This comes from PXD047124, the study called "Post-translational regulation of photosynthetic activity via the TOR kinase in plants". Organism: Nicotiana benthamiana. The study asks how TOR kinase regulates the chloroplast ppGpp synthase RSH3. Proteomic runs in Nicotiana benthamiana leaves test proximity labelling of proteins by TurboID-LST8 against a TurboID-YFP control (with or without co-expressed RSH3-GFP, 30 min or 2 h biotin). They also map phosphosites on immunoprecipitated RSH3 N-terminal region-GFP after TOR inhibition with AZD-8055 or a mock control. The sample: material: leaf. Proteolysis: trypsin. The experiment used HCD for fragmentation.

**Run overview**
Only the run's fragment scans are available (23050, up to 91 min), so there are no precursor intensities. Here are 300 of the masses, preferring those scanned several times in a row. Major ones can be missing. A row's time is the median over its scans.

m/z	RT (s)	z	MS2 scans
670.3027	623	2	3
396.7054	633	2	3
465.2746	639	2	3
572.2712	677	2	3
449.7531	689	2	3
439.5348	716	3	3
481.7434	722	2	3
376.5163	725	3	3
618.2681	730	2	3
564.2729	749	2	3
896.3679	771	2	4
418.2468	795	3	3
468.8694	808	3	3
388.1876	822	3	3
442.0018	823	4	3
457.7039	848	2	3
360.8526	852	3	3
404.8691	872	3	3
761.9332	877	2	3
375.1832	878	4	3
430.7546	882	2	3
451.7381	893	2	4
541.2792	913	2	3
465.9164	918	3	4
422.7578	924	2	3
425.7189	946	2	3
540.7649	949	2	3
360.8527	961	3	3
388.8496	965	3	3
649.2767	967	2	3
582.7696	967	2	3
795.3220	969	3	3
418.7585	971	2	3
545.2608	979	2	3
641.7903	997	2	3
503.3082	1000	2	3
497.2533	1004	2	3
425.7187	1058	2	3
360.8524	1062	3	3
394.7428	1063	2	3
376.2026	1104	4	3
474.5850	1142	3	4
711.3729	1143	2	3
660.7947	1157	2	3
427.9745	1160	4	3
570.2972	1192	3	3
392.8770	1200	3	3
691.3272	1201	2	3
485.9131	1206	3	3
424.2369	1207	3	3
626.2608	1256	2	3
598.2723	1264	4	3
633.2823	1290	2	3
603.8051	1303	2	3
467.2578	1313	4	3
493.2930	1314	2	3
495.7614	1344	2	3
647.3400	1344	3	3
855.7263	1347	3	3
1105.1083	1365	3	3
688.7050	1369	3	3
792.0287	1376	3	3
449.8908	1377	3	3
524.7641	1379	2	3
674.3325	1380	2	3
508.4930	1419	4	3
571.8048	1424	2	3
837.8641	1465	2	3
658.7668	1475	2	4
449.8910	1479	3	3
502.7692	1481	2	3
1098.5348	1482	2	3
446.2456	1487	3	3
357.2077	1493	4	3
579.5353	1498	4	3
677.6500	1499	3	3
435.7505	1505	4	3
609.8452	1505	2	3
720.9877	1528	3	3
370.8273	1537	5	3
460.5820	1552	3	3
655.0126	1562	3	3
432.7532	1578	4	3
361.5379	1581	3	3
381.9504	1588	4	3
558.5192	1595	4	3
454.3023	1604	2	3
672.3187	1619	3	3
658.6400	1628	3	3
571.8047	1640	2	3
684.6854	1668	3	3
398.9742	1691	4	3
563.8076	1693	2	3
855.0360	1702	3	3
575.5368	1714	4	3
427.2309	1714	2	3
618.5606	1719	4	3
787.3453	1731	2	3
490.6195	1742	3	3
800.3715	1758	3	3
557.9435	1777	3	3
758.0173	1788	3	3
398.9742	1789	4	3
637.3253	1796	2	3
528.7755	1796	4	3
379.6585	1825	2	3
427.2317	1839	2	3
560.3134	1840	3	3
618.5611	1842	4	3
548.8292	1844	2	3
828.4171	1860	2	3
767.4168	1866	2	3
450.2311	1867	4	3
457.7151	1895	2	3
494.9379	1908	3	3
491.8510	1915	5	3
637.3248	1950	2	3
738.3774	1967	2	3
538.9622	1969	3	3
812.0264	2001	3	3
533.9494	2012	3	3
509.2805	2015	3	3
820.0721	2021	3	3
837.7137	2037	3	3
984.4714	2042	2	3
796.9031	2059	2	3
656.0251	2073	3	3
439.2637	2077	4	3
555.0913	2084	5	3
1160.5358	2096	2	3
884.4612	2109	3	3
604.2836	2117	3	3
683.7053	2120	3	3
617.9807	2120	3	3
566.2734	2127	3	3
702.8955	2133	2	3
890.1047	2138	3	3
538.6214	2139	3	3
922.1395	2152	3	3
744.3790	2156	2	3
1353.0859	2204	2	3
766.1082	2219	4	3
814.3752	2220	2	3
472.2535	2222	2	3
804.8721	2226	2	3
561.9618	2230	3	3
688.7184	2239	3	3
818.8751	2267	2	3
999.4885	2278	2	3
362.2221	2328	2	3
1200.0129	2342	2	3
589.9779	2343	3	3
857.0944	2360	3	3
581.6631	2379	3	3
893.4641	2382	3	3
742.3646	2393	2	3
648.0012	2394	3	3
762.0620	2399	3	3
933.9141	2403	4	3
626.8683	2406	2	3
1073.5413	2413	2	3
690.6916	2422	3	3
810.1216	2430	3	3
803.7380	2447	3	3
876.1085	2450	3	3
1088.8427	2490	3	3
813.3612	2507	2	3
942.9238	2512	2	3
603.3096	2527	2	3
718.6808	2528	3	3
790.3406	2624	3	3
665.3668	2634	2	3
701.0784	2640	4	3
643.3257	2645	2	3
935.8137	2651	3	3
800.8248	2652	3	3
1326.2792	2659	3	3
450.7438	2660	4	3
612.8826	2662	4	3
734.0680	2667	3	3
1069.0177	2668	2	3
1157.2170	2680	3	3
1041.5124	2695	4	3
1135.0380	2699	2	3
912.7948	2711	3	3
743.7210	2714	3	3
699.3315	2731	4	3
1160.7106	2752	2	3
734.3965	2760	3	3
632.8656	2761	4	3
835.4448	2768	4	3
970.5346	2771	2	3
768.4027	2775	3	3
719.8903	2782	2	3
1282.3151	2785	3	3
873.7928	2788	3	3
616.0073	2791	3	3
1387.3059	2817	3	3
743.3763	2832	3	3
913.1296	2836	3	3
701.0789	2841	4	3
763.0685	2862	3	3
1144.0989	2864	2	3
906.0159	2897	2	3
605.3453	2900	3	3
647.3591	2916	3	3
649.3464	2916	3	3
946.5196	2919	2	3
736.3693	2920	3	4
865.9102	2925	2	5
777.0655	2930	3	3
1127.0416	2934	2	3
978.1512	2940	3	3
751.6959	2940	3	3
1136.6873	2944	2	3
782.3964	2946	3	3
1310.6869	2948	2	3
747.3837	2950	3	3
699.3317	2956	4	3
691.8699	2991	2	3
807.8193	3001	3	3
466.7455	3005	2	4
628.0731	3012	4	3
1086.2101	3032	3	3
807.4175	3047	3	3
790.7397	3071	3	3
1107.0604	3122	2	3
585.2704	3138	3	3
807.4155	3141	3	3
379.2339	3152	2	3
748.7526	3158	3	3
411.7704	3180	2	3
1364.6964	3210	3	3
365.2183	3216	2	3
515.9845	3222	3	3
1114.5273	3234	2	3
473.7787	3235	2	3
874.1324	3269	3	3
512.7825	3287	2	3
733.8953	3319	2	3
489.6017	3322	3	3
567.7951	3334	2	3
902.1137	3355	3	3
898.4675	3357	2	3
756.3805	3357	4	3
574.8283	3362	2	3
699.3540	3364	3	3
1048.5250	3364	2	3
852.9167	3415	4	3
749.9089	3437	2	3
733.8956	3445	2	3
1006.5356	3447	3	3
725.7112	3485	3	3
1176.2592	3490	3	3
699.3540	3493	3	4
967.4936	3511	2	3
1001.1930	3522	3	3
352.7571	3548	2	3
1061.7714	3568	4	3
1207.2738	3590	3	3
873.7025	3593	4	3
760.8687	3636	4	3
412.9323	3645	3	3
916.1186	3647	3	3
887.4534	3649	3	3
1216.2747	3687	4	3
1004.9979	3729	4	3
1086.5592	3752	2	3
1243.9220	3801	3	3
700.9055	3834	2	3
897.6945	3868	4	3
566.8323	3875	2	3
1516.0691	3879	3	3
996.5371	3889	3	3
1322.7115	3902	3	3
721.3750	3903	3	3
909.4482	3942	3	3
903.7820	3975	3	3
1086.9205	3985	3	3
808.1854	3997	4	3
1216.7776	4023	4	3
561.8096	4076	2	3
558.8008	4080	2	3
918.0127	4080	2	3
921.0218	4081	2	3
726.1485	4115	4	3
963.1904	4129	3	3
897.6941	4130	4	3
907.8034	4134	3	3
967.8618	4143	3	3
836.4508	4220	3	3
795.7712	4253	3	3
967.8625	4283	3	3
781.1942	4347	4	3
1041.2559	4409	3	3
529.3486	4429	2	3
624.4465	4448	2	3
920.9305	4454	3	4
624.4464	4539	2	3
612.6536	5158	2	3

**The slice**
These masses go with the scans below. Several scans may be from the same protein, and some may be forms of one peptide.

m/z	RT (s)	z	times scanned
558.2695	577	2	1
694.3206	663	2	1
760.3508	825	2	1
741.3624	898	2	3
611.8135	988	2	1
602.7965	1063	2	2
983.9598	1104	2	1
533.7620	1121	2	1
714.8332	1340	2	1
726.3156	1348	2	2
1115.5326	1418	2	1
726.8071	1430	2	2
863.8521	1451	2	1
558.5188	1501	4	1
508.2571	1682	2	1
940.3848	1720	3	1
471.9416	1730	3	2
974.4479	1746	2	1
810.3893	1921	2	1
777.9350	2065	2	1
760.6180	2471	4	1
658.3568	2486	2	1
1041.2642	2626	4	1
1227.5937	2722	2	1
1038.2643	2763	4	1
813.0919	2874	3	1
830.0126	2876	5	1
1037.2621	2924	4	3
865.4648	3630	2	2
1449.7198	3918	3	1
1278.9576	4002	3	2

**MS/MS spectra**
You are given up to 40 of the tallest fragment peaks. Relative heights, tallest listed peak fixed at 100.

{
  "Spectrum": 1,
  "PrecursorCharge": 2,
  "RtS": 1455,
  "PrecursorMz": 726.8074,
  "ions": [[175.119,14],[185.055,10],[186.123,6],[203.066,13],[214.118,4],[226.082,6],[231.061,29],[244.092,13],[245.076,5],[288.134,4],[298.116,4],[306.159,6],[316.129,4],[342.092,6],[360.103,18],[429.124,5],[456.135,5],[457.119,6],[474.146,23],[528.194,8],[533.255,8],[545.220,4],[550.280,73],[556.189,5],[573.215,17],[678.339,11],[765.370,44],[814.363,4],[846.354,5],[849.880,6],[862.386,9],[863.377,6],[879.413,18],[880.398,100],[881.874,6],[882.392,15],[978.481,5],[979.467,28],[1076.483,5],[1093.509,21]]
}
Annotated peaks: 175.119: y1 +R, 306.159: y2 +M, 550.280: y4 +PF, 678.339: y5 +Q, 765.370: y6 +S, 880.398: y7 +N[+0.9840], 979.467: y8 +V, 1093.509: y9 +N, 231.061: b2 +DD, 360.103: b3 +E, 474.146: b4 +N, 573.215: b5 +V, 533.255: y4-17, 862.386: y7-18, 863.377: y7-17, 1076.483: y9-17, 342.092: b3-18, 456.135: b4-18, 457.119: b4-17, 556.189: b5-17, 203.066: a2, 545.220: a5, 186.123: int(NV-28), 214.118: int(NV), 226.082: int(EN-18), 244.092: int(EN), 245.076: int(DE)
Ranking:
1. DDENVN[+0.9840]SQPFMR [0.99]
From: Ribulose bisphosphate carboxylase large chain (rbcL, Q3C1J4, Nicotiana sylvestris)

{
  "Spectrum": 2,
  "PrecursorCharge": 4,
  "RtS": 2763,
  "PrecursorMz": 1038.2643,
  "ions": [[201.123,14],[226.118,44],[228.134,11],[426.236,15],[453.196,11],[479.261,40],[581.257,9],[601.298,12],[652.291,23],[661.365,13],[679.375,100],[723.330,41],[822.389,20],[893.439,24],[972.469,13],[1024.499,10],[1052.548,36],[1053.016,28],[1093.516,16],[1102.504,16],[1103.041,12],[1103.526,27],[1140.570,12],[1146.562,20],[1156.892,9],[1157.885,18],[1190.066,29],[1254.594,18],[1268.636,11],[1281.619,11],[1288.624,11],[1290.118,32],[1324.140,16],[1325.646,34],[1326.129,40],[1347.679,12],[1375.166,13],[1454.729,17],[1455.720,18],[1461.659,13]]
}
Annotated peaks: 1268.636: y11, 1454.729: y12 +W, 1103.041: y19^2, 1146.562: y20^2 +S, 1190.066: y21^2 +S, 1254.594: y22^2 +E, 1290.118: y23^2 +A, 1325.646: y24^2 +A, 1375.166: y25^2 +V, 1157.885: y33^3, 201.123: b2 +VT, 426.236: b4 +PQ, 679.375: b7 +PGV, 1281.619: y23-17^2, 661.365: b7-18, 226.118: int(PQ), 453.196: int(PPEE), 479.261: int(PQPGV), 581.257: int(PPEEAG), 1455.720: y12 isotope
Ranking:
1. VTPQPGVPPEEAGAAVAAESSTGTW[+3.9949]TTVWTDGLTSLDRYK [0.35]
From: Ribulose bisphosphate carboxylase large chain (rbcL, Q3C1J4, Nicotiana sylvestris), if the peptide is right

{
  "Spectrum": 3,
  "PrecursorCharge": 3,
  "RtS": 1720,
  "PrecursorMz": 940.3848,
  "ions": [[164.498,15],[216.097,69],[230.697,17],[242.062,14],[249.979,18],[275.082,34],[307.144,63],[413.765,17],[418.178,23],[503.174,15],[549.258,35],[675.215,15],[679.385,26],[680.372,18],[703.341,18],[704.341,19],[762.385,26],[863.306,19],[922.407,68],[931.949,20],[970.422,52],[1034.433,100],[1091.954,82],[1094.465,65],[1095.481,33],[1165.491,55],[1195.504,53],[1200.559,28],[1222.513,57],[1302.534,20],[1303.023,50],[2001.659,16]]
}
Annotated peaks: 307.144: y2 +C[+57.0215]K, 762.385: y7, 922.407: y8 +C[+57.0215], 1094.465: y10 +GD, 1195.504: y11 +T, 970.422: y17^2, 1034.433: y19^2 +GA, 1091.954: y20^2 +D, 1165.491: y21^2 +F, 1222.513: y22^2 +N, 1302.534: y23^2 +C[+57.0215], 216.097: b2 +TN, 418.178: y3-18, 863.306: b8-17, 275.082: int(NC[+57.0215])
Ranking:
1. TNC[+57.0215]NFDGAGRGWC[+57.0215]QTGDC[+57.0215]GGVLEC[+57.0215]K [0.90]
From: Osmotin-like protein (OLPA, P25871, Nicotiana tabacum)

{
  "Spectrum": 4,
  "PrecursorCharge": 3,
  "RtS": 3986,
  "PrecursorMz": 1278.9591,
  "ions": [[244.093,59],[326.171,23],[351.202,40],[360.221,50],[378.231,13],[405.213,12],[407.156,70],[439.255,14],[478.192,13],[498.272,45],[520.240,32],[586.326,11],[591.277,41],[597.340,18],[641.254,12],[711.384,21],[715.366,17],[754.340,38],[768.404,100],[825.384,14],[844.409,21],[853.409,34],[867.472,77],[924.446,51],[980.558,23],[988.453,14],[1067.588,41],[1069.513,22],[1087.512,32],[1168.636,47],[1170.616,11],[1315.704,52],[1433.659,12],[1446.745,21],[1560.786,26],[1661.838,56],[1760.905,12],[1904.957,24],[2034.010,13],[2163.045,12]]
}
Annotated peaks: 351.202: y3 +GFK, 498.272: y4 +F, 597.340: y5 +V, 711.384: y6 +N, 768.404: y7 +G, 867.472: y8 +V, 980.558: y9 +I, 1067.588: y10 +S, 1168.636: y11 +T, 1315.704: y12 +F, 1446.745: y13 +M, 1560.786: y14 +N, 1661.838: y15 +T, 1760.905: y16 +V, 1904.957: y18 +GS, 2034.010: y19 +E, 2163.045: y20 +E, 244.093: b2 +DQ, 407.156: b3 +Y, 520.240: b4 +I, 591.277: b5 +A, 754.340: b6 +Y, 853.409: b7 +V, 924.446: b8 +A, 1087.512: b9 +Y, 715.366: y13-17^2, 326.171: int(PLD), 405.213: int(QYI), 439.255: int(PLDL), 586.326: int(PLDLF)
Ranking:
1. DQYIAYVAYPLDLFEEGSVTNMFTSIVGNVFGFK [0.99]
From: Ribulose bisphosphate carboxylase large chain (rbcL, Q3C1J4, Nicotiana sylvestris)

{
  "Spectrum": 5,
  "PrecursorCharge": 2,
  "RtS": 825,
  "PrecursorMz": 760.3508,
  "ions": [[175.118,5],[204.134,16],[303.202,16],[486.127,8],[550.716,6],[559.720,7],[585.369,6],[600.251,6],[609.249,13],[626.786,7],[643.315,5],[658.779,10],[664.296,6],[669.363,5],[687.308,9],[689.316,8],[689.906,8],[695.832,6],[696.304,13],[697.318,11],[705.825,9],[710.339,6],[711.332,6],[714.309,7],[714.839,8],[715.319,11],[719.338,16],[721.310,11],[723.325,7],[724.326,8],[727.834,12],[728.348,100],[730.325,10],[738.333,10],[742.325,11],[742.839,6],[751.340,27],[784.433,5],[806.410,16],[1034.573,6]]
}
Annotated peaks: 204.134: y2 +GK, 303.202: y3 +V, 784.433: y8, 1034.573: y10 +HI, 643.315: y13^2 +GGD[+21.9819], 486.127: b5, 559.720: b11^2, 609.249: b12^2 +V, 658.779: b13^2 +V, 687.308: b14^2 +G, 550.716: b11-18^2, 600.251: b12-18^2, 728.348: precursor-64^2, 751.340: precursor-18^2
Ranking:
1. M[+15.9949]SGGDHIHSGTVVGK with a sodium ion in place of a proton (+21.982 Da); the site is not settled [0.90]
From: Ribulose bisphosphate carboxylase large chain (rbcL, Q3C1J4, Nicotiana sylvestris)

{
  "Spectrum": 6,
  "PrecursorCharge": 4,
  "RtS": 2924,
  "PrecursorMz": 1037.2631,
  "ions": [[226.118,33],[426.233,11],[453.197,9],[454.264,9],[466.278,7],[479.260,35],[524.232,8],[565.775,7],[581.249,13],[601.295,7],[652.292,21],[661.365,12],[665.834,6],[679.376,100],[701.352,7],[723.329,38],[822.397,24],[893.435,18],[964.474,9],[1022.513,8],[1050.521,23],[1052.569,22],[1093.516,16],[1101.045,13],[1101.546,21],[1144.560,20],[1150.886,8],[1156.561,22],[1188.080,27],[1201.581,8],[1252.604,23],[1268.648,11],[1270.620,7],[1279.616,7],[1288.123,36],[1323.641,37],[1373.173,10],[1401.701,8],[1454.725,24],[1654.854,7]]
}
Annotated peaks: 466.278: y3 +RYK, 1052.569: y9, 1268.648: y11 +TD, 1454.725: y12 +W, 1654.854: y14 +TV, 1050.521: y18^2, 1101.045: y19^2 +T, 1144.560: y20^2 +S, 1188.080: y21^2 +S, 1252.604: y22^2 +E, 1288.123: y23^2 +A, 1323.641: y24^2 +A, 1373.173: y25^2 +V, 1156.561: y33^3, 426.233: b4, 679.376: b7 +PGV, 1401.701: b15, 1279.616: y23-17^2, 661.365: b7-18, 226.118: int(PQ), 453.197: int(PPEE), 479.260: int(PQPGV), 524.232: int(PPEEA), 1101.546: y19^2 isotope
Ranking:
1. VTPQPGVPPEEAGAAVAAESSTGTWTTVWTDGLTSLDRYK [0.90]
From: Ribulose bisphosphate carboxylase large chain (rbcL, Q3C1J4, Nicotiana sylvestris)

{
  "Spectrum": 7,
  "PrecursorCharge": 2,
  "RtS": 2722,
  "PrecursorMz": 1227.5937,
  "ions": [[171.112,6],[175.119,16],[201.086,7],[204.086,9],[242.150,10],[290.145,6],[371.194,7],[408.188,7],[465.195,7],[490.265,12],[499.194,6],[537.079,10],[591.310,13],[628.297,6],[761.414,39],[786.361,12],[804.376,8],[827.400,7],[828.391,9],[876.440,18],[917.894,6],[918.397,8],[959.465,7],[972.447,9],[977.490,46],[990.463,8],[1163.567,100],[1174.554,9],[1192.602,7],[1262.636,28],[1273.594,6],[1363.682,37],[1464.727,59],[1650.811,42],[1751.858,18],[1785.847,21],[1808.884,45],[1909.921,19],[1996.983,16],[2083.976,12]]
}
Annotated peaks: 175.119: y1 +R, 290.145: y2 +D, 490.265: y4 +SL, 591.310: y5 +T, 761.414: y7 +GL, 876.440: y8 +D, 977.490: y9 +T, 1163.567: y10 +W, 1262.636: y11 +V, 1363.682: y12 +T, 1464.727: y13 +T, 1650.811: y14 +W, 1751.858: y15 +T, 1808.884: y16 +G, 1909.921: y17 +T, 2083.976: y19 +SS, 171.112: b2 +VA, 242.150: b3 +A, 371.194: b4 +E, 804.376: b9, 990.463: b10 +W, 628.297: b7-18, 786.361: b9-18, 972.447: b10-18, 1273.594: b13-18, 201.086: int(AE)
Ranking:
1. VAAESSTGTWTTVWTDGLTSLDR [0.99]
From: Ribulose bisphosphate carboxylase large chain (rbcL, Q3C1J4, Nicotiana sylvestris)

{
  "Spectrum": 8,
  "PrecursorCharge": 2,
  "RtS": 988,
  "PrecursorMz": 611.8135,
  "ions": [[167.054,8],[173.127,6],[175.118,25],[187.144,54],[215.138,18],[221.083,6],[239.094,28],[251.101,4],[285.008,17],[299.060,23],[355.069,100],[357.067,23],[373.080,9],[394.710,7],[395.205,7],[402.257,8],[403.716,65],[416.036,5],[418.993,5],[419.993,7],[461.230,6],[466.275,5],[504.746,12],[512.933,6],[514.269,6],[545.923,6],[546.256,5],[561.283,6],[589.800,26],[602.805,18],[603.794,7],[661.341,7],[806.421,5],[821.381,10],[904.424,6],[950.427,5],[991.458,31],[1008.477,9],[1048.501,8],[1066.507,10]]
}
Annotated peaks: 175.118: y1 +R, 402.257: y3 +AR, 806.421: y6 +QFE, 403.716: y6^2, 461.230: y7^2 +D, 1008.477: y8 +S, 504.746: y8^2, 561.283: y9^2 +L, 215.138: b2 +TL, 1048.501: b9, 514.269: y4-17, 661.341: y5-17, 394.710: y6-18^2, 395.205: y6-17^2, 904.424: y7-17, 991.458: y8-17, 187.144: a2, 602.805: precursor-18^2
Ranking:
1. TLSDQFEARR [0.99]
From: Ribosomal protein L19 (LOC104224431, A0A1U7WJF7, Nicotiana sylvestris)

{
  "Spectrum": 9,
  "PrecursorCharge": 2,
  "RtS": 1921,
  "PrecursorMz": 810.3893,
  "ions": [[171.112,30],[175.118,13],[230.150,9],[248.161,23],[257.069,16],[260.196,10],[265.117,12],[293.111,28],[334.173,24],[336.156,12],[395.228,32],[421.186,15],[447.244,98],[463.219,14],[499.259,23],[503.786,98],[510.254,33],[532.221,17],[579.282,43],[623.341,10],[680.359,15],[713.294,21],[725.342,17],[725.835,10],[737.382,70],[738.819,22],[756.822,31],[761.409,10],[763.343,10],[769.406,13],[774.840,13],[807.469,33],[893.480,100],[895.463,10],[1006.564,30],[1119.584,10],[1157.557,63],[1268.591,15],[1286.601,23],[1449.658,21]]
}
Annotated peaks: 248.161: y2 +TK, 395.228: y3 +F, 510.254: y4 +D, 623.341: y5 +L, 680.359: y6 +G, 737.382: y7 +G, 893.480: y8 +R, 447.244: y8^2, 1006.564: y9 +L, 503.786: y9^2, 1157.557: y10 +C[+47.9847], 579.282: y10^2, 1286.601: y11 +E, 1449.658: y12 +Y, 725.342: y12^2, 171.112: b2 +AV, 334.173: b3 +Y, 463.219: b4 +E, 230.150: y2-18, 1268.591: y11-18, 265.117: int(YE-28), 293.111: int(YE), 421.186: int(C[+47.9847]LR)
Ranking:
1. AVYEC[+47.9847]LRGGLDFTK [0.90]
From: Ribulose bisphosphate carboxylase large chain (rbcL, Q3C1J4, Nicotiana sylvestris)

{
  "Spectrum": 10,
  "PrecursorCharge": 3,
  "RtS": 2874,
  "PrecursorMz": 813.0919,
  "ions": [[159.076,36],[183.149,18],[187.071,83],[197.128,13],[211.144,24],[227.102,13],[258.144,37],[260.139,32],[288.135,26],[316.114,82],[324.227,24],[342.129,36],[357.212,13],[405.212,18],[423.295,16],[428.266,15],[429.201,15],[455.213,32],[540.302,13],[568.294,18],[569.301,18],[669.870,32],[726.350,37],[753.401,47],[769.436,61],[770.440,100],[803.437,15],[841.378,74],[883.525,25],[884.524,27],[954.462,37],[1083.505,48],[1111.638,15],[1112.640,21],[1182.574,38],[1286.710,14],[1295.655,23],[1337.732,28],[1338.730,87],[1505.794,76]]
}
Annotated peaks: 726.350: y7, 841.378: y8 +D, 954.462: y9 +L, 1083.505: y10 +E, 1182.574: y11 +V, 1295.655: y12 +L, 1505.794: y14 +PI, 753.401: y14^2, 187.071: b2 +GE, 316.114: b3 +E, 429.201: b4 +L, 159.076: a2, 183.149: int(PI-28), 197.128: int(VP), 211.144: int(PI), 258.144: int(TGV), 324.227: int(PIL), 357.212: int(TGVV), 405.212: int(FTGV), 423.295: int(VPIL)
Ranking:
1. GEELFTGVVPILVELDGDVNGHK [0.90]
From: Green fluorescent protein (gfp, W6KDG8, Nicotiana benthamiana)

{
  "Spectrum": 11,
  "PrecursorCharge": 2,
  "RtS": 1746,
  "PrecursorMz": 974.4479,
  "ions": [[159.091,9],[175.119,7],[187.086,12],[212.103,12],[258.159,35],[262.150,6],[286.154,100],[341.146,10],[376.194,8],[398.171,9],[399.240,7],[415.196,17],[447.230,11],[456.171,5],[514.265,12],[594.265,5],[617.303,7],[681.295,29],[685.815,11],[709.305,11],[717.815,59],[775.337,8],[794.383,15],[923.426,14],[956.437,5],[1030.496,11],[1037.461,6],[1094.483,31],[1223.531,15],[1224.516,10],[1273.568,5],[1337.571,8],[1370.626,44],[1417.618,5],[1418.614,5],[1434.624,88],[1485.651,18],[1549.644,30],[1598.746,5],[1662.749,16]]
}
Annotated peaks: 175.119: y1 +R, 262.150: y2 +S, 376.194: y3 +N, 447.230: y4 +A, 594.265: y5 +M[+15.9949], 681.295: y6 +S, 794.383: y7 +I, 923.426: y8 +E, 1037.461: y9 +N, 1094.483: y10 +G, 1223.531: y11 +E, 1337.571: y12 +N, 1434.624: y13 +P, 717.815: y13^2, 1549.644: y14 +D, 775.337: y14^2, 1662.749: y15 +L, 286.154: b2 +VW, 399.240: b3 +L, 514.265: b4 +D, 617.303: y6-64, 1030.496: y10-64, 1273.568: y12-64, 1370.626: y13-64, 1417.618: y13-17, 685.815: y13-64^2, 709.305: y13-17^2, 1485.651: y14-64, 1598.746: y15-64, 258.159: a2, 212.103: int(PN), 341.146: int(PNE), 415.196: int(WLD), 456.171: int(DPNE), 159.091: immonium W, 1418.614: y13-17 isotope
Ranking:
1. VWLDPNEGNEISM[+15.9949]ANSR [0.99]
From: Ribosomal protein L19 (LOC104224431, A0A1U7WJF7, Nicotiana sylvestris)

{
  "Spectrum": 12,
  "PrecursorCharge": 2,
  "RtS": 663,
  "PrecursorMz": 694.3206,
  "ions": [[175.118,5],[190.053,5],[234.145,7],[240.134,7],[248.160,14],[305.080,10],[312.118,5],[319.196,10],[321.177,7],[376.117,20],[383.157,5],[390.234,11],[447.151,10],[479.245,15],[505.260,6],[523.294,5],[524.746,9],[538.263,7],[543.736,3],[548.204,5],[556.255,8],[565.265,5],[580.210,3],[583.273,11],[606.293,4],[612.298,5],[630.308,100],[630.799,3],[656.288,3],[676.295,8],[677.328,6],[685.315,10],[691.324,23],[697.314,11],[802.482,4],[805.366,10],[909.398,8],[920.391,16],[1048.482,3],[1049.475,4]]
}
Annotated peaks: 234.145: y2 +SK, 321.177: y3 +S, 479.245: y5 +GT, 691.324: y7 +PD, 805.366: y8 +N, 920.391: y9 +D, 1048.482: y10 +K, 524.746: y10^2, 583.273: b5, 697.314: b6 +N, 909.398: b8 +PD, 565.265: b5-18, 685.315: precursor-18^2
Ranking:
1. [-17.0265]-QVEKDNPDGTSSK [0.99]
From: FHA domain-containing protein DDL isoform X1 (LOC104245935, A0A1U7YA21, Nicotiana sylvestris)

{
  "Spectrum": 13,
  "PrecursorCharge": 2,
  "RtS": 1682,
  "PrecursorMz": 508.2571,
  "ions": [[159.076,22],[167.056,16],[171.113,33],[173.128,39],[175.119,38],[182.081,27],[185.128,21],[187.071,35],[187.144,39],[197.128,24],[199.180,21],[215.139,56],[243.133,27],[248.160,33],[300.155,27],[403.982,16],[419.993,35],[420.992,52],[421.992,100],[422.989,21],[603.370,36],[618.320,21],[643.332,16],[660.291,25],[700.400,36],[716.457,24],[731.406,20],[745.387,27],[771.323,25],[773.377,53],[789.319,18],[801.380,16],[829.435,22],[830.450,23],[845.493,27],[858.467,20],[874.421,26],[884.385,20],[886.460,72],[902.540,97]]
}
Annotated peaks: 175.119: y1 +R, 773.377: y7, 886.460: y8 +I, 243.133: b2 +EI, 300.155: b3 +G, 215.139: a2
Ranking:
1. EIGEDSPLR [0.95]
From: Kinesin-like protein KIN-10A (LOC107773795, A0AC58SLZ6, Nicotiana tabacum)

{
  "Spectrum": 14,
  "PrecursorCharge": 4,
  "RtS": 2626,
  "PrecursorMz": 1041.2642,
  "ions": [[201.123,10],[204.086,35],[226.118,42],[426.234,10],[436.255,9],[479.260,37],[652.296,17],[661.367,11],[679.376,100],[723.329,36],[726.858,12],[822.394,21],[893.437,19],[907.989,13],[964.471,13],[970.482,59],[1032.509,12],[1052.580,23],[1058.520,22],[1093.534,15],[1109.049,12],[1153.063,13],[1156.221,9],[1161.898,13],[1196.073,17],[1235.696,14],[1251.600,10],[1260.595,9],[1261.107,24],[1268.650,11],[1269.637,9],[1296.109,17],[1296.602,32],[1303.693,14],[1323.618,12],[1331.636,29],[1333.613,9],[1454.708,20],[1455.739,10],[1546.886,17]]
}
Annotated peaks: 1052.580: y9, 1268.650: y11 +TD, 1454.708: y12 +W, 1058.520: y18^2, 1109.049: y19^2 +T, 1196.073: y21^2 +SS, 1260.595: y22^2 +E, 1296.109: y23^2 +A, 1331.636: y24^2 +A, 1161.898: y33^3, 201.123: b2 +VT, 426.234: b4 +PQ, 679.376: b7 +PGV, 970.482: y16-18^2, 661.367: b7-18, 226.118: int(PQ), 479.260: int(PQPGV), 1261.107: y22^2 isotope, 1296.602: y23^2 isotope
Ranking:
1. VTPQPGVPPEEAGAAVAAESSTGTW[+15.9949]TTVWTDGLTSLDRYK [0.30]
From: Ribulose bisphosphate carboxylase large chain (rbcL, Q3C1J4, Nicotiana sylvestris), if the peptide is right

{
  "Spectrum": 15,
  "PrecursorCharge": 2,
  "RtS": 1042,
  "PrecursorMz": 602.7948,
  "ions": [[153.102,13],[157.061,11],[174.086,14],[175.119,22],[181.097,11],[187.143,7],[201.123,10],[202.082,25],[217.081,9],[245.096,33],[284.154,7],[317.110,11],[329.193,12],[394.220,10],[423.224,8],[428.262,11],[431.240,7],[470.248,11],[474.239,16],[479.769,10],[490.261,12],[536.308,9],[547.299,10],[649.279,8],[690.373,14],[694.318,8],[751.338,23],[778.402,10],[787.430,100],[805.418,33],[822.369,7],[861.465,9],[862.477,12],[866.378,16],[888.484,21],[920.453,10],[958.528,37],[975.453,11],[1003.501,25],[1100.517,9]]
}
Annotated peaks: 175.119: y1 +R, 490.261: y4 +SVE, 690.373: y6 +SL, 787.430: y7 +P, 394.220: y7^2, 888.484: y8 +T, 1003.501: y9 +D, 202.082: b2 +NS, 317.110: b3 +D, 174.086: a2
Ranking:
1. NSDTPSLSVER [0.99]
From: U4/U6.U5 tri-snRNP-associated protein 1 (LOC104231627, A0A1U7X933, Nicotiana sylvestris)

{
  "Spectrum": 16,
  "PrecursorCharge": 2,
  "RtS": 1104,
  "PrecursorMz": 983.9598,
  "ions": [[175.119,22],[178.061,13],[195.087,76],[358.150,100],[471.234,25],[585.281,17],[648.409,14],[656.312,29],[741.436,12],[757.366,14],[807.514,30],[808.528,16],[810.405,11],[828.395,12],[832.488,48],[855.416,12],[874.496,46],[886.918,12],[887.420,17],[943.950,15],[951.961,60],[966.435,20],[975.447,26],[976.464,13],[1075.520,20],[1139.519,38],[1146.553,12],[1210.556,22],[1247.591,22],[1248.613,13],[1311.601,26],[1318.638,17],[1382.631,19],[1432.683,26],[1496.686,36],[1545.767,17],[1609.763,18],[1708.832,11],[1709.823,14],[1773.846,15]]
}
Annotated peaks: 175.119: y1 +R, 1139.519: y9, 1210.556: y10 +A, 1311.601: y11 +T, 1382.631: y12 +A, 1496.686: y13 +N, 1609.763: y14 +L, 886.918: y15^2 +Y, 195.087: b2 +GH, 358.150: b3 +Y, 471.234: b4 +L, 585.281: b5 +N, 656.312: b6 +A, 757.366: b7 +T, 828.395: b8 +A, 1075.520: y9-64, 1146.553: y10-64, 1318.638: y12-64, 1432.683: y13-64, 1545.767: y14-64, 1708.832: y15-64, 951.961: precursor-64^2, 975.447: precursor-17^2, 887.420: y15^2 isotope, 1709.823: y15-64 isotope
Ranking:
1. GHYLNATAGTC[+57.0215]EEM[+15.9949]IKR [0.99]
From: Ribulose bisphosphate carboxylase large chain (rbcL, Q3C1J4, Nicotiana sylvestris)

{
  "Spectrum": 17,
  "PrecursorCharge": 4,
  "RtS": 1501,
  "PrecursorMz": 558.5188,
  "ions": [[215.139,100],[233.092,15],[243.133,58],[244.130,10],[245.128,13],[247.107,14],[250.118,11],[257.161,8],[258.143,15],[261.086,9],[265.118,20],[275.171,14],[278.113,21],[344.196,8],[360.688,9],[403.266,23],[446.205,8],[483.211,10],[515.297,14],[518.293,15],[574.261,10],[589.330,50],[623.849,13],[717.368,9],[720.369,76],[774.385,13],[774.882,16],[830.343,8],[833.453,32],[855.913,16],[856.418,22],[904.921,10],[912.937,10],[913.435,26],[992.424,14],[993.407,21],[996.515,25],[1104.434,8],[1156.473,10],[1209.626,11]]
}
Annotated peaks: 275.171: y2 +QK, 403.266: y3 +K, 518.293: y4 +D, 589.330: y5 +A, 720.369: y6 +M, 360.688: y6^2, 833.453: y7 +I, 996.515: y8 +Y, 1209.626: y10 +NV, 717.368: y12^2 +SH, 774.385: y13^2 +N, 855.913: y14^2 +Y, 912.937: y15^2 +N, 243.133: b2 +LE, 257.161: y2-18, 258.143: y2-17, 215.139: a2, 244.130: int(DK), 250.118: int(YN-28), 278.113: int(YN), 446.205: int(MADK), 774.882: y13^2 isotope, 856.418: y14^2 isotope, 913.435: y15^2 isotope
Ranking:
1. LEYNYNSHNVYIMADKQK isolated at M+1 [0.75]
2. LEYN[+0.9840]YNSHNVYIMADKQK [0.10]
From: Green fluorescent protein (gfp, W6KDG8, Nicotiana benthamiana)

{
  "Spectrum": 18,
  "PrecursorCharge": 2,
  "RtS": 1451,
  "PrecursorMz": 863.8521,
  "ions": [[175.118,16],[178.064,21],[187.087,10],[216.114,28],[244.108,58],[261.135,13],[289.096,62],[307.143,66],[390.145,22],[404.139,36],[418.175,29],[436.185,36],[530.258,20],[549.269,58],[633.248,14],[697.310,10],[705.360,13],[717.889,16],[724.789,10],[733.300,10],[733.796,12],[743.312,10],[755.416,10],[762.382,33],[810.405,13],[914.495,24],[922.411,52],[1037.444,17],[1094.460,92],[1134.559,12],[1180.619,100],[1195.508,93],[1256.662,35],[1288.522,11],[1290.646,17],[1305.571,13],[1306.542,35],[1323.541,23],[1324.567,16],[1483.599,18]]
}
Compared with scan 3, this peptide measures about 1092.44 Da lighter. Shared peaks include that scan's y2, y7, y8, y10 and y11.
Annotated peaks: 307.143: y2 +C[+57.0215]K, 436.185: y3 +E, 549.269: y4 +L, 705.360: y6 +GV, 762.382: y7 +G, 922.411: y8 +C[+57.0215], 1037.444: y9 +D, 1094.460: y10 +G, 1195.508: y11 +T, 1483.599: y13 +C[+57.0215]Q, 244.108: b2 +GW, 404.139: b3 +C[+57.0215], 633.248: b5 +QT, 418.175: y3-18, 1306.542: y12-17, 733.300: y13-18^2, 733.796: y13-17^2, 216.114: a2, 289.096: int(C[+57.0215]Q), 390.145: int(C[+57.0215]QT)
Ranking:
1. GWC[+57.0215]QTGDC[+57.0215]GGVLEC[+57.0215]K [0.99]
From: Osmotin-like protein (OLPA, P25871, Nicotiana tabacum)

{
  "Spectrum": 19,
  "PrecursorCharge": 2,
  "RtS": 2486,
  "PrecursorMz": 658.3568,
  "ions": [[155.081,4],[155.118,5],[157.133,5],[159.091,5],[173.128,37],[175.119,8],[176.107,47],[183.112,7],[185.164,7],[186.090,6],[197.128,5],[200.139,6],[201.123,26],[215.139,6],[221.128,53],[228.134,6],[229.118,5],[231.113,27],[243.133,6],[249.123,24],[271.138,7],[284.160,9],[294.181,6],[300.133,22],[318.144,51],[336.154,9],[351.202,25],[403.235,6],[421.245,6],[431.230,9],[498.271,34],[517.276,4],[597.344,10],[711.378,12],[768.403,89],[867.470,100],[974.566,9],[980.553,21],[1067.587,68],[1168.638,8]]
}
Compared with scan 4, this peptide measures about 2519.16 Da lighter. Shared peaks include that scan's y4, y5, y6, y7, y8, y9, y10 and y11.
Annotated peaks: 294.181: y2 +FK, 351.202: y3 +G, 498.271: y4 +F, 597.344: y5 +V, 711.378: y6 +N, 768.403: y7 +G, 867.470: y8 +V, 980.553: y9 +I, 1067.587: y10 +S, 1168.638: y11 +T, 249.123: b2 +FT, 336.154: b3 +S, 231.113: b2-18, 318.144: b3-18, 431.230: b4-18, 221.128: a2, 173.128: int(SI-28), 183.112: int(SI-18), 201.123: int(SI), 271.138: int(VGN)
Ranking:
1. FTSIVGNVFGFK [0.99]
From: Ribulose bisphosphate carboxylase large chain (rbcL, Q3C1J4, Nicotiana sylvestris)

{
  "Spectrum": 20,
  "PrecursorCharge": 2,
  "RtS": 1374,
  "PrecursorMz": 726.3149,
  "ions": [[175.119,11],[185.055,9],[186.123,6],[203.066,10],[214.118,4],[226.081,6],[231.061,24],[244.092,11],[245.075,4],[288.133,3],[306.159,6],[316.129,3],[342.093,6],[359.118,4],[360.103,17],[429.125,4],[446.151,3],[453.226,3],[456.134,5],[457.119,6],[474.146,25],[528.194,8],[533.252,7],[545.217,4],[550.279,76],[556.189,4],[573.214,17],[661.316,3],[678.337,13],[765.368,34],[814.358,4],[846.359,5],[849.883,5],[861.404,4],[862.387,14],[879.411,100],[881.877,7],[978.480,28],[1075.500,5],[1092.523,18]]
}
Compared with scan 1, the neutral mass is about 0.99 Da lighter. The peaks in common include scan 1's b3, b4, b5, y1, y2, y4, y5 and y6. Moved by the same mass: that scan's y7 to 879.411, y8 to 978.480, y9 to 1092.523.
Annotated peaks: 175.119: y1 +R, 306.159: y2 +M, 453.226: y3 +F, 550.279: y4 +P, 678.337: y5 +Q, 765.368: y6 +S, 879.411: y7 +N, 978.480: y8 +V, 1092.523: y9 +N, 231.061: b2 +DD, 360.103: b3 +E, 474.146: b4 +N, 573.214: b5 +V, 533.252: y4-17, 661.316: y5-17, 861.404: y7-18, 862.387: y7-17, 1075.500: y9-17, 342.093: b3-18, 456.134: b4-18, 457.119: b4-17, 556.189: b5-17, 203.066: a2, 446.151: a4, 545.217: a5, 186.123: int(NV-28), 214.118: int(NV), 226.081: int(EN-18), 244.092: int(EN), 245.075: int(DE), 359.118: int(DEN)
Ranking:
1. DDENVNSQPFMR [0.99]
From: Ribulose bisphosphate carboxylase large chain (rbcL, Q3C1J4, Nicotiana sylvestris)

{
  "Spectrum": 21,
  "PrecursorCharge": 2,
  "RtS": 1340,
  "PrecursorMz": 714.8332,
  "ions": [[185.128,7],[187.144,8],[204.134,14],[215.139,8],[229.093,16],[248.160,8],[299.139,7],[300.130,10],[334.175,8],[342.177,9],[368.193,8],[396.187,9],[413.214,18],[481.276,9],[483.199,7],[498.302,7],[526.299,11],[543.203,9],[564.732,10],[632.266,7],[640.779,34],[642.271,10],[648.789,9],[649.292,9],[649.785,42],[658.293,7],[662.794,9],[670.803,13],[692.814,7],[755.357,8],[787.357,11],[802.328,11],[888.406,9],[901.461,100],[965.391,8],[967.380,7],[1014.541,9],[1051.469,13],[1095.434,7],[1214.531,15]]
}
Annotated peaks: 248.160: y2 +TK, 787.357: y6, 888.406: y7 +T, 1051.469: y8 +Y, 1214.531: y9 +Y, 658.293: y10^2 +T, 215.139: b2 +LT, 649.292: y10-18^2, 649.785: y10-17^2, 187.144: a2
Ranking:
1. LTYYTPEYQTK, carrying a sodium ion in place of a proton (+21.982 Da) at an undetermined site [0.90]
From: Ribulose bisphosphate carboxylase large chain (rbcL, Q3C1J4, Nicotiana sylvestris)

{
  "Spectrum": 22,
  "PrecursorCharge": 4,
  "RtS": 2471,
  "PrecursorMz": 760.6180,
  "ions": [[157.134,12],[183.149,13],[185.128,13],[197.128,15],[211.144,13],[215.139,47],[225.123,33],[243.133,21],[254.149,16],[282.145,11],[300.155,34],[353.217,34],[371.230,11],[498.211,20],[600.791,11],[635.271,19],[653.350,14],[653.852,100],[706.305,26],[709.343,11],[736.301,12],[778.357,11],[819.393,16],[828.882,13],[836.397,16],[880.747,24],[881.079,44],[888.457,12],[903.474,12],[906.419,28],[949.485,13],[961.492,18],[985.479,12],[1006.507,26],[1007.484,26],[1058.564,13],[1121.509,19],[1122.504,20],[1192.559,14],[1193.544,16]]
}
Annotated peaks: 498.211: y3 +YC[+57.0215]R, 635.271: y4 +H, 706.305: y5 +A, 819.393: y6 +L, 906.419: y7 +S, 1007.484: y8 +T, 1122.504: y9 +N[+0.9840], 1193.544: y10 +A, 778.357: y14^2, 828.882: y15^2 +T, 881.079: y23^3, 243.133: b2 +EL, 300.155: b3 +G, 225.123: b2-18, 282.145: b3-18, 215.139: a2, 157.134: int(LA-28), 183.149: int(PI-28), 185.128: int(LA), 197.128: int(VP), 211.144: int(PI), 254.149: int(GVP)
Ranking:
1. ELGVPIVM[+15.9949]HDYLTGGFTAN[+0.9840]TSLAHYC[+57.0215]R [0.75]
2. ELGVPIVM[+15.9949]HDYLTGGFTANTSLAHYC[+57.0215]R isolated at M+1 [0.10]
The extra dalton could be deamidation or an isotope peak.
From: Ribulose bisphosphate carboxylase large chain (rbcL, Q3C1J4, Nicotiana sylvestris)

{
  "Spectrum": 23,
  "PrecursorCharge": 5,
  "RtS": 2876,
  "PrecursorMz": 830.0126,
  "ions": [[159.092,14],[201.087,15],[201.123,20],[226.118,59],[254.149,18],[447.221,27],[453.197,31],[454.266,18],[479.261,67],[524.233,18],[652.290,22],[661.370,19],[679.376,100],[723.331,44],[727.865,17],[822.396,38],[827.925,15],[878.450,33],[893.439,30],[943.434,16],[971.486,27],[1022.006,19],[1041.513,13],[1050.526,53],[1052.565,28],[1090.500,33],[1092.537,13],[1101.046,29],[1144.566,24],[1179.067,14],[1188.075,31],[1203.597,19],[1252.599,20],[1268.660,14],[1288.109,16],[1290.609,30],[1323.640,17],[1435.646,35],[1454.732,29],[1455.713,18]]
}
The same neutral mass as scan 6, in a different charge state. Shared peaks include scan 6's y12, y18^2, y19^2, y20^2, y21^2, y22^2, y23^2 and y24^2.
Annotated peaks: 1052.565: y9, 1268.660: y11 +TD, 1454.732: y12 +W, 727.865: y12^2, 827.925: y14^2 +TV, 878.450: y15^2 +T, 971.486: y16^2 +W, 1022.006: y17^2 +T, 1050.526: y18^2 +G, 1101.046: y19^2 +T, 1144.566: y20^2 +S, 1188.075: y21^2 +S, 1252.599: y22^2 +E, 1288.109: y23^2 +A, 1323.640: y24^2 +A, 201.123: b2 +VT, 679.376: b7, 1041.513: y18-18^2, 1092.537: y19-17^2, 1179.067: y21-18^2, 661.370: b7-18, 201.087: int(EA), 226.118: int(PQ), 254.149: int(PGV), 453.197: int(PPEE), 479.261: int(PQPGV), 524.233: int(PPEEA), 159.092: immonium W
Ranking:
1. VTPQPGVPPEEAGAAVAAESSTGTWTTVWTDGLTSLDRYK [0.90]
From: Ribulose bisphosphate carboxylase large chain (rbcL, Q3C1J4, Nicotiana sylvestris)

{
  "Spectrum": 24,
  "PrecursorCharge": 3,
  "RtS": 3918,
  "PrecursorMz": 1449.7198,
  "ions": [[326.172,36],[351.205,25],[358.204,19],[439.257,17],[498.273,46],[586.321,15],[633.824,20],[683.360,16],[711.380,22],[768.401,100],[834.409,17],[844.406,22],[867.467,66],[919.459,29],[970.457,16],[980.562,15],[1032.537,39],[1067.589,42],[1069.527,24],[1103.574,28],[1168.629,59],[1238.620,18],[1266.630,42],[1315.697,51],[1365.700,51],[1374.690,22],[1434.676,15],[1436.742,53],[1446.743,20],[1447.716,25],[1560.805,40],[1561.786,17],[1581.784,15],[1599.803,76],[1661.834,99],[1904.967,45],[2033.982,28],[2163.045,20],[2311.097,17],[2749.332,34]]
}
Relative to scan 4, this peptide measures about 512.28 Da heavier. Recurring here: scan 4's y11, y12, y13, y14, y15, y18, y19 and y20. Shifted by that mass: scan 4's b3 to 919.459 (b8 here), b4 to 1032.537 (b9 here), b5 to 1103.574 (b10 here), b6 to 1266.630 (b11 here), b7 to 1365.700 (b12 here).
Annotated peaks: 351.205: y3 +GFK, 498.273: y4 +F, 711.380: y6 +NV, 768.401: y7 +G, 867.467: y8 +V, 980.562: y9 +I, 1067.589: y10 +S, 1168.629: y11 +T, 1315.697: y12 +F, 1446.743: y13 +M, 1560.805: y14 +N, 1661.834: y15 +T, 1904.967: y18 +GSV, 2033.982: y19 +E, 2163.045: y20 +E, 1374.690: y25^2, 919.459: b8, 1032.537: b9 +I, 1103.574: b10 +A, 1266.630: b11 +Y, 633.824: b11^2, 1365.700: b12 +V, 683.360: b12^2, 1436.742: b13 +A, 1599.803: b14 +Y, 1447.716: y26-17^2, 1581.784: b14-18, 326.172: int(PLD), 439.257: int(PLDL), 586.321: int(PLDLF)
Ranking:
1. VVGEKDQYIAYVAYPLDLFEEGSVTNMFTSIVGNVFGFK [0.99]
From: Ribulose bisphosphate carboxylase large chain (rbcL, Q3C1J4, Nicotiana sylvestris)

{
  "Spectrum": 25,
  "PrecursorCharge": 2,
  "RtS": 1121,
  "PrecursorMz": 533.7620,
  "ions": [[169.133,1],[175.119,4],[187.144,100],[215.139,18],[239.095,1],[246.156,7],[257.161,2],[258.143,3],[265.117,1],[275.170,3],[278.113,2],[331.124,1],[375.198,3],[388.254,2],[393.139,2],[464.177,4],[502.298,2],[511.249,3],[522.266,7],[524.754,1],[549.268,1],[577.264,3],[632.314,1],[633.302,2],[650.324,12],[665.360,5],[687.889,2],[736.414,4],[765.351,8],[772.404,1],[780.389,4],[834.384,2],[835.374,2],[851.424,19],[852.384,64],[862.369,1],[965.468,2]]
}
Relative to scan 8, this peptide measures about 156.10 Da lighter. The peaks in common include that scan's b2 and y1. Shifted by that mass: that scan's y3 to 246.156 (y2 here), y6 to 650.324 (y5 here), y8 to 852.384 (y7 here).
Annotated peaks: 175.119: y1 +R, 246.156: y2 +A, 375.198: y3 +E, 522.266: y4 +F, 650.324: y5 +Q, 765.351: y6 +D, 852.384: y7 +S, 965.468: y8 +L, 215.139: b2 +TL, 632.314: y5-18, 633.302: y5-17, 187.144: a2, 524.754: precursor-18^2, 331.124: int(SDQ)
Ranking:
1. TLSDQFEAR [0.99]
From: Ribosomal protein L19 (LOC104224431, A0A1U7WJF7, Nicotiana sylvestris)

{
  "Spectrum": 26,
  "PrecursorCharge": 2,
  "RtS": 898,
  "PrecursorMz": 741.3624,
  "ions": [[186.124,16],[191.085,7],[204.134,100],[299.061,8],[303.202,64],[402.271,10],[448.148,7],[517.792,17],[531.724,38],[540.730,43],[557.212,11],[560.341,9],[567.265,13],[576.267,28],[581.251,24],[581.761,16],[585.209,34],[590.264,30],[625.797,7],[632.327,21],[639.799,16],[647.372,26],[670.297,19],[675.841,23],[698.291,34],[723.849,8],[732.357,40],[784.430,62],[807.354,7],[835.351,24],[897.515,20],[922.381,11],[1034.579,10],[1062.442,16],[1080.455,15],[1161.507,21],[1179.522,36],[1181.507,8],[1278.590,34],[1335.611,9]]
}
Against scan 5, this peptide measures about 37.98 Da lighter. Recurring here: scan 5's y2, y3, y8 and y10. Moved by the same mass, divided by the ion's charge: that scan's b5 to 448.148, b11^2 to 540.730, b12^2 to 590.264, b13^2 to 639.799.
Annotated peaks: 204.134: y2 +GK, 303.202: y3 +V, 402.271: y4 +V, 560.341: y6 +GT, 647.372: y7 +S, 784.430: y8 +H, 897.515: y9 +I, 1034.579: y10 +H, 517.792: y10^2, 632.327: y13^2 +GGD, 675.841: y14^2 +S, 448.148: b5, 585.209: b6 +H, 698.291: b7 +I, 835.351: b8 +H, 922.381: b9 +S, 1080.455: b11 +GT, 540.730: b11^2, 1179.522: b12 +V, 590.264: b12^2, 1278.590: b13 +V, 639.799: b13^2, 1335.611: b14 +G, 186.124: y2-18, 1062.442: b11-18, 531.724: b11-18^2, 1161.507: b12-18, 191.085: a2, 557.212: a6, 670.297: a7, 807.354: a8, 732.357: precursor-18^2
Ranking:
1. MSGGDHIHSGTVVGK [0.99]
From: Ribulose bisphosphate carboxylase large chain (rbcL, Q3C1J4, Nicotiana sylvestris)

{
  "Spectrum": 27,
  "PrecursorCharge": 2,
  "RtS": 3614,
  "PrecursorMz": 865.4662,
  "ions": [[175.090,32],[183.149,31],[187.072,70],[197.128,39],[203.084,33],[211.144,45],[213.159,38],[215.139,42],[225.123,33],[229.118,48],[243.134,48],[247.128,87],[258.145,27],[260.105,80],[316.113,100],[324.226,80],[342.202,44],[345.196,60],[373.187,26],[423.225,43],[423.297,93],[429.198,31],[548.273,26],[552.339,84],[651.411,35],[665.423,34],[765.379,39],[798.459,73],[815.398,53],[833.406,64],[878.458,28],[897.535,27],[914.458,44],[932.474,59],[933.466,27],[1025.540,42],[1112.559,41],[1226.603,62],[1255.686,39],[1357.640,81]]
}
Compared with scan 10, the neutral mass is about 707.34 Da lighter. The peaks in common include that scan's b2, b3 and b4. Moved by the same mass: scan 10's y9 to 247.128 (y2 here), y14 to 798.459 (y7 here).
Annotated peaks: 247.128: y2 +LD, 798.459: y7, 897.535: y8 +V, 187.072: b2 +GE, 316.113: b3 +E, 429.198: b4 +L, 833.406: b8, 932.474: b9 +V, 1255.686: b12 +PIL, 229.118: y2-18, 815.398: b8-18, 914.458: b9-18, 258.145: int(TGV), 324.226: int(PIL), 342.202: int(LVE), 423.297: int(VPIL), 552.339: int(PILVE), 665.423: int(PILVEL)
Ranking:
1. GEELFTGVVPILVELD [0.90]
From: Green fluorescent protein (gfp, W6KDG8, Nicotiana benthamiana)

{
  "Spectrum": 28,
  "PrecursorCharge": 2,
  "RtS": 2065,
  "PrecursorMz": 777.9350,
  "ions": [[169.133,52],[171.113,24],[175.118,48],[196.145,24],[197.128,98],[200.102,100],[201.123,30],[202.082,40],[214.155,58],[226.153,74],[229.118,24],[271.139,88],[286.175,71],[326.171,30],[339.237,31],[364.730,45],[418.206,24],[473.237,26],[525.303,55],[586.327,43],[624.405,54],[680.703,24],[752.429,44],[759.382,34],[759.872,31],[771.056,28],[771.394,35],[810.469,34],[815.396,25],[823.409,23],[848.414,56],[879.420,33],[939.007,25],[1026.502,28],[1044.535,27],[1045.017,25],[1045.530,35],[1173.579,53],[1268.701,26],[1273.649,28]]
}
Annotated peaks: 286.175: y3 +PVA, 624.405: y6 +PKI, 810.469: y8 +GE, 200.102: b2 +AQ, 271.139: b3 +A, 418.206: b4 +F, 1268.701: b12, 171.113: y2-18, 339.237: int(PKI)
Ranking:
1. AQAFVNLGEPKIPVA isolated at M+1 [0.80]
From: superoxide dismutase (LOC104234557, A0A1U7XHL7, Nicotiana sylvestris), if the peptide is right

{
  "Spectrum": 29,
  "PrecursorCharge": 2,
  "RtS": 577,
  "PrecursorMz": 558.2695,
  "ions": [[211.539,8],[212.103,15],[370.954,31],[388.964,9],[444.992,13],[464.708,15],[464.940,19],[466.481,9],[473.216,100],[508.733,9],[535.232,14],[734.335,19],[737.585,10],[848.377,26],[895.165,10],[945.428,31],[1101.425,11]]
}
Annotated peaks: 535.232: y5, 734.335: y7 +QA, 848.377: y8 +N, 945.428: y9 +P, 473.216: y9^2, 508.733: y10^2 +A, 464.708: y9-17^2, 212.103: int(PN)
Ranking:
1. VAPNQADGSEK [0.99]
From: Histone H1-I-like isoform X1 (LOC104248804, A0A1U7YXH1, Nicotiana sylvestris)

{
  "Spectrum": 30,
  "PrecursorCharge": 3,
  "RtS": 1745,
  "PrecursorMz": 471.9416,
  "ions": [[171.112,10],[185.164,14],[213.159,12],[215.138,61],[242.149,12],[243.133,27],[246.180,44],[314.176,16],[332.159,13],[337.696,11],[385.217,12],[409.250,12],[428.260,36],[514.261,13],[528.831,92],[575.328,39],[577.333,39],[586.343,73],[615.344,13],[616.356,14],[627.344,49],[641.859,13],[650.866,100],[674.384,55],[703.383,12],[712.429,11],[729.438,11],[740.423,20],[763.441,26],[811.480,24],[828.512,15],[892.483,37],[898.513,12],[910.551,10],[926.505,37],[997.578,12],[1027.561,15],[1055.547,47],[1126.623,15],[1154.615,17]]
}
Annotated peaks: 246.180: y2 +VK, 577.333: y5 +PAY, 674.384: y6 +P, 337.696: y6^2, 528.831: y9^2 +LRI, 586.343: y10^2 +D, 650.866: y11^2 +E, 243.133: b2 +LE, 627.344: b5 +DLR, 314.176: b5^2, 740.423: b6 +I, 641.859: y11-18^2, 215.138: a2, 712.429: a6, 332.159: int(PAY), 385.217: int(DLR), 514.261: int(EDLR)
Ranking:
1. LEDLRIPPAYVK [0.99]
From: Ribulose bisphosphate carboxylase large chain (rbcL, Q3C1J4, Nicotiana sylvestris)

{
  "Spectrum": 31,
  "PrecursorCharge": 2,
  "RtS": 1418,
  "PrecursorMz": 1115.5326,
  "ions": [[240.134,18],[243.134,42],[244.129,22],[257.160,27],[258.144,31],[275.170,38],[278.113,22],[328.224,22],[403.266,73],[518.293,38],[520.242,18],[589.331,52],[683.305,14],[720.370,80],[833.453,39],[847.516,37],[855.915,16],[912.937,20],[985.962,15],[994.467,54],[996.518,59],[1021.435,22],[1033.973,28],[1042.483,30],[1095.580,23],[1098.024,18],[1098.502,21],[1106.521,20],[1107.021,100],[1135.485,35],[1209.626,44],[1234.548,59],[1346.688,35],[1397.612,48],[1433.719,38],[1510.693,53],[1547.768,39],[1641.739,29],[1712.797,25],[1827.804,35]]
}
Annotated peaks: 275.170: y2 +QK, 403.266: y3 +K, 518.293: y4 +D, 589.331: y5 +A, 720.370: y6 +M, 833.453: y7 +I, 996.518: y8 +Y, 1095.580: y9 +V, 1209.626: y10 +N, 1346.688: y11 +H, 1433.719: y12 +S, 1547.768: y13 +N, 855.915: y14^2 +Y, 912.937: y15^2 +N, 994.467: y16^2 +Y, 243.134: b2 +LE, 520.242: b4 +YN, 683.305: b5 +Y, 1021.435: b8 +NSH, 1135.485: b9 +N, 1234.548: b10 +V, 1397.612: b11 +Y, 1510.693: b12 +I, 1641.739: b13 +M, 1827.804: b15 +AD, 1042.483: b17^2 +KQ, 257.160: y2-18, 258.144: y2-17, 985.962: y16-17^2, 1033.973: b17-17^2, 1106.521: precursor-18^2, 1107.021: precursor-17^2, 244.129: int(DK), 278.113: int(YN)
Ranking:
1. LEYNYNSHNVYIMADKQK [0.99]
From: Green fluorescent protein (gfp, W6KDG8, Nicotiana benthamiana)

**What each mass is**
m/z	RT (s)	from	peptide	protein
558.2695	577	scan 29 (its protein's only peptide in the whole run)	VAPNQADGSEK	Histone H1-I-like isoform X1 (A0A1U7YXH1) (rests on one peptide)
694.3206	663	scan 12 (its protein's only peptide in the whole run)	[-17.0265]-QVEKDNPDGTSSK	FHA domain-containing protein DDL isoform X1 (A0A1U7YA21) (rests on one peptide)
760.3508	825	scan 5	M[+15.9949]SGGDHIHSGTVVGK, carrying a sodium ion in place of a proton (+21.982 Da) at an undetermined site	rbcL
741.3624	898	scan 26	MSGGDHIHSGTVVGK	rbcL
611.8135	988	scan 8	TLSDQFEARR	Ribosomal protein L19 (A0A1U7WJF7)
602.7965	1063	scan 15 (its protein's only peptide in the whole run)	NSDTPSLSVER	U4/U6.U5 tri-snRNP-associated protein 1 (A0A1U7X933) (rests on one peptide)
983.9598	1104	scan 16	GHYLNATAGTC[+57.0215]EEM[+15.9949]IKR	rbcL
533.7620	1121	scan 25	TLSDQFEAR	Ribosomal protein L19 (A0A1U7WJF7)
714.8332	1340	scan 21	LTYYTPEYQTK with a sodium ion in place of a proton (+21.982 Da) (unlocalised)	rbcL
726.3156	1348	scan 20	DDENVNSQPFMR	rbcL
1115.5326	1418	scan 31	LEYNYNSHNVYIMADKQK	gfp
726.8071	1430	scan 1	DDENVN[+0.9840]SQPFMR	rbcL
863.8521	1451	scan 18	GWC[+57.0215]QTGDC[+57.0215]GGVLEC[+57.0215]K	OLPA
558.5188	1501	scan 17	LEYNYNSHNVYIMADKQK isolated at M+1 (modification uncertain)	gfp
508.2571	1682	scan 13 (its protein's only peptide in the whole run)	EIGEDSPLR	Kinesin-like protein KIN-10A (A0AC58SLZ6) (rests on one peptide)
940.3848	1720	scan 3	TNC[+57.0215]NFDGAGRGWC[+57.0215]QTGDC[+57.0215]GGVLEC[+57.0215]K	OLPA
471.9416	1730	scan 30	LEDLRIPPAYVK	rbcL
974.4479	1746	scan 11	VWLDPNEGNEISM[+15.9949]ANSR	Ribosomal protein L19 (A0A1U7WJF7)
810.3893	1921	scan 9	AVYEC[+47.9847]LRGGLDFTK	rbcL
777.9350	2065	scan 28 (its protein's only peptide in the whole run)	AQAFVNLGEPKIPVA isolated at M+1 (uncertain)	superoxide dismutase (A0A1U7XHL7), if the peptide is right (rests on one peptide)
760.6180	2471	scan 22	ELGVPIVM[+15.9949]HDYLTGGFTAN[+0.9840]TSLAHYC[+57.0215]R (uncertain)	rbcL
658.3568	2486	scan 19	FTSIVGNVFGFK	rbcL
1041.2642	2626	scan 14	VTPQPGVPPEEAGAAVAAESSTGTW[+15.9949]TTVWTDGLTSLDRYK (only a guess)	rbcL, if the peptide is right
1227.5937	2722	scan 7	VAAESSTGTWTTVWTDGLTSLDR	rbcL
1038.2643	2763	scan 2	VTPQPGVPPEEAGAAVAAESSTGTW[+3.9949]TTVWTDGLTSLDRYK (only a guess)	rbcL, if the peptide is right
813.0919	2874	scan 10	GEELFTGVVPILVELDGDVNGHK	gfp
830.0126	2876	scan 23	VTPQPGVPPEEAGAAVAAESSTGTWTTVWTDGLTSLDRYK	rbcL
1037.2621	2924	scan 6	VTPQPGVPPEEAGAAVAAESSTGTWTTVWTDGLTSLDRYK	rbcL
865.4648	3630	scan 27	GEELFTGVVPILVELD	gfp
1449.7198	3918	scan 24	VVGEKDQYIAYVAYPLDLFEEGSVTNMFTSIVGNVFGFK	rbcL
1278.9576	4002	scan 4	DQYIAYVAYPLDLFEEGSVTNMFTSIVGNVFGFK	rbcL

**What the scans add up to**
- Scans 1, 4, 5, 6, 7, 9, 16, 19, 20, 21, 22, 23, 24, 26 and 30: 12 peptides of Ribulose bisphosphate carboxylase large chain (rbcL, Q3C1J4, Nicotiana sylvestris). These scans cover residues 22-32, 42-81, 90-128, 135-146, 188-213, 237-253, 259-285 and 320-334 of its 477 residues. Scans 2 and 14 may belong here too.
- Scans 3 and 18: 2 peptides of Osmotin-like protein (OLPA, P25871, Nicotiana tabacum). These scans cover residues 71-95 of its 251 residues.
- Scans 8, 11 and 25: 3 peptides of Ribosomal protein L19 (LOC104224431, A0A1U7WJF7, Nicotiana sylvestris). These scans cover residues 22-38 and 154-163 of its 214 residues.
- Scans 10, 17, 27 and 31: 3 peptides of Green fluorescent protein (gfp, W6KDG8, Nicotiana benthamiana). These scans cover residues 4-26 and 141-158 of its 238 residues.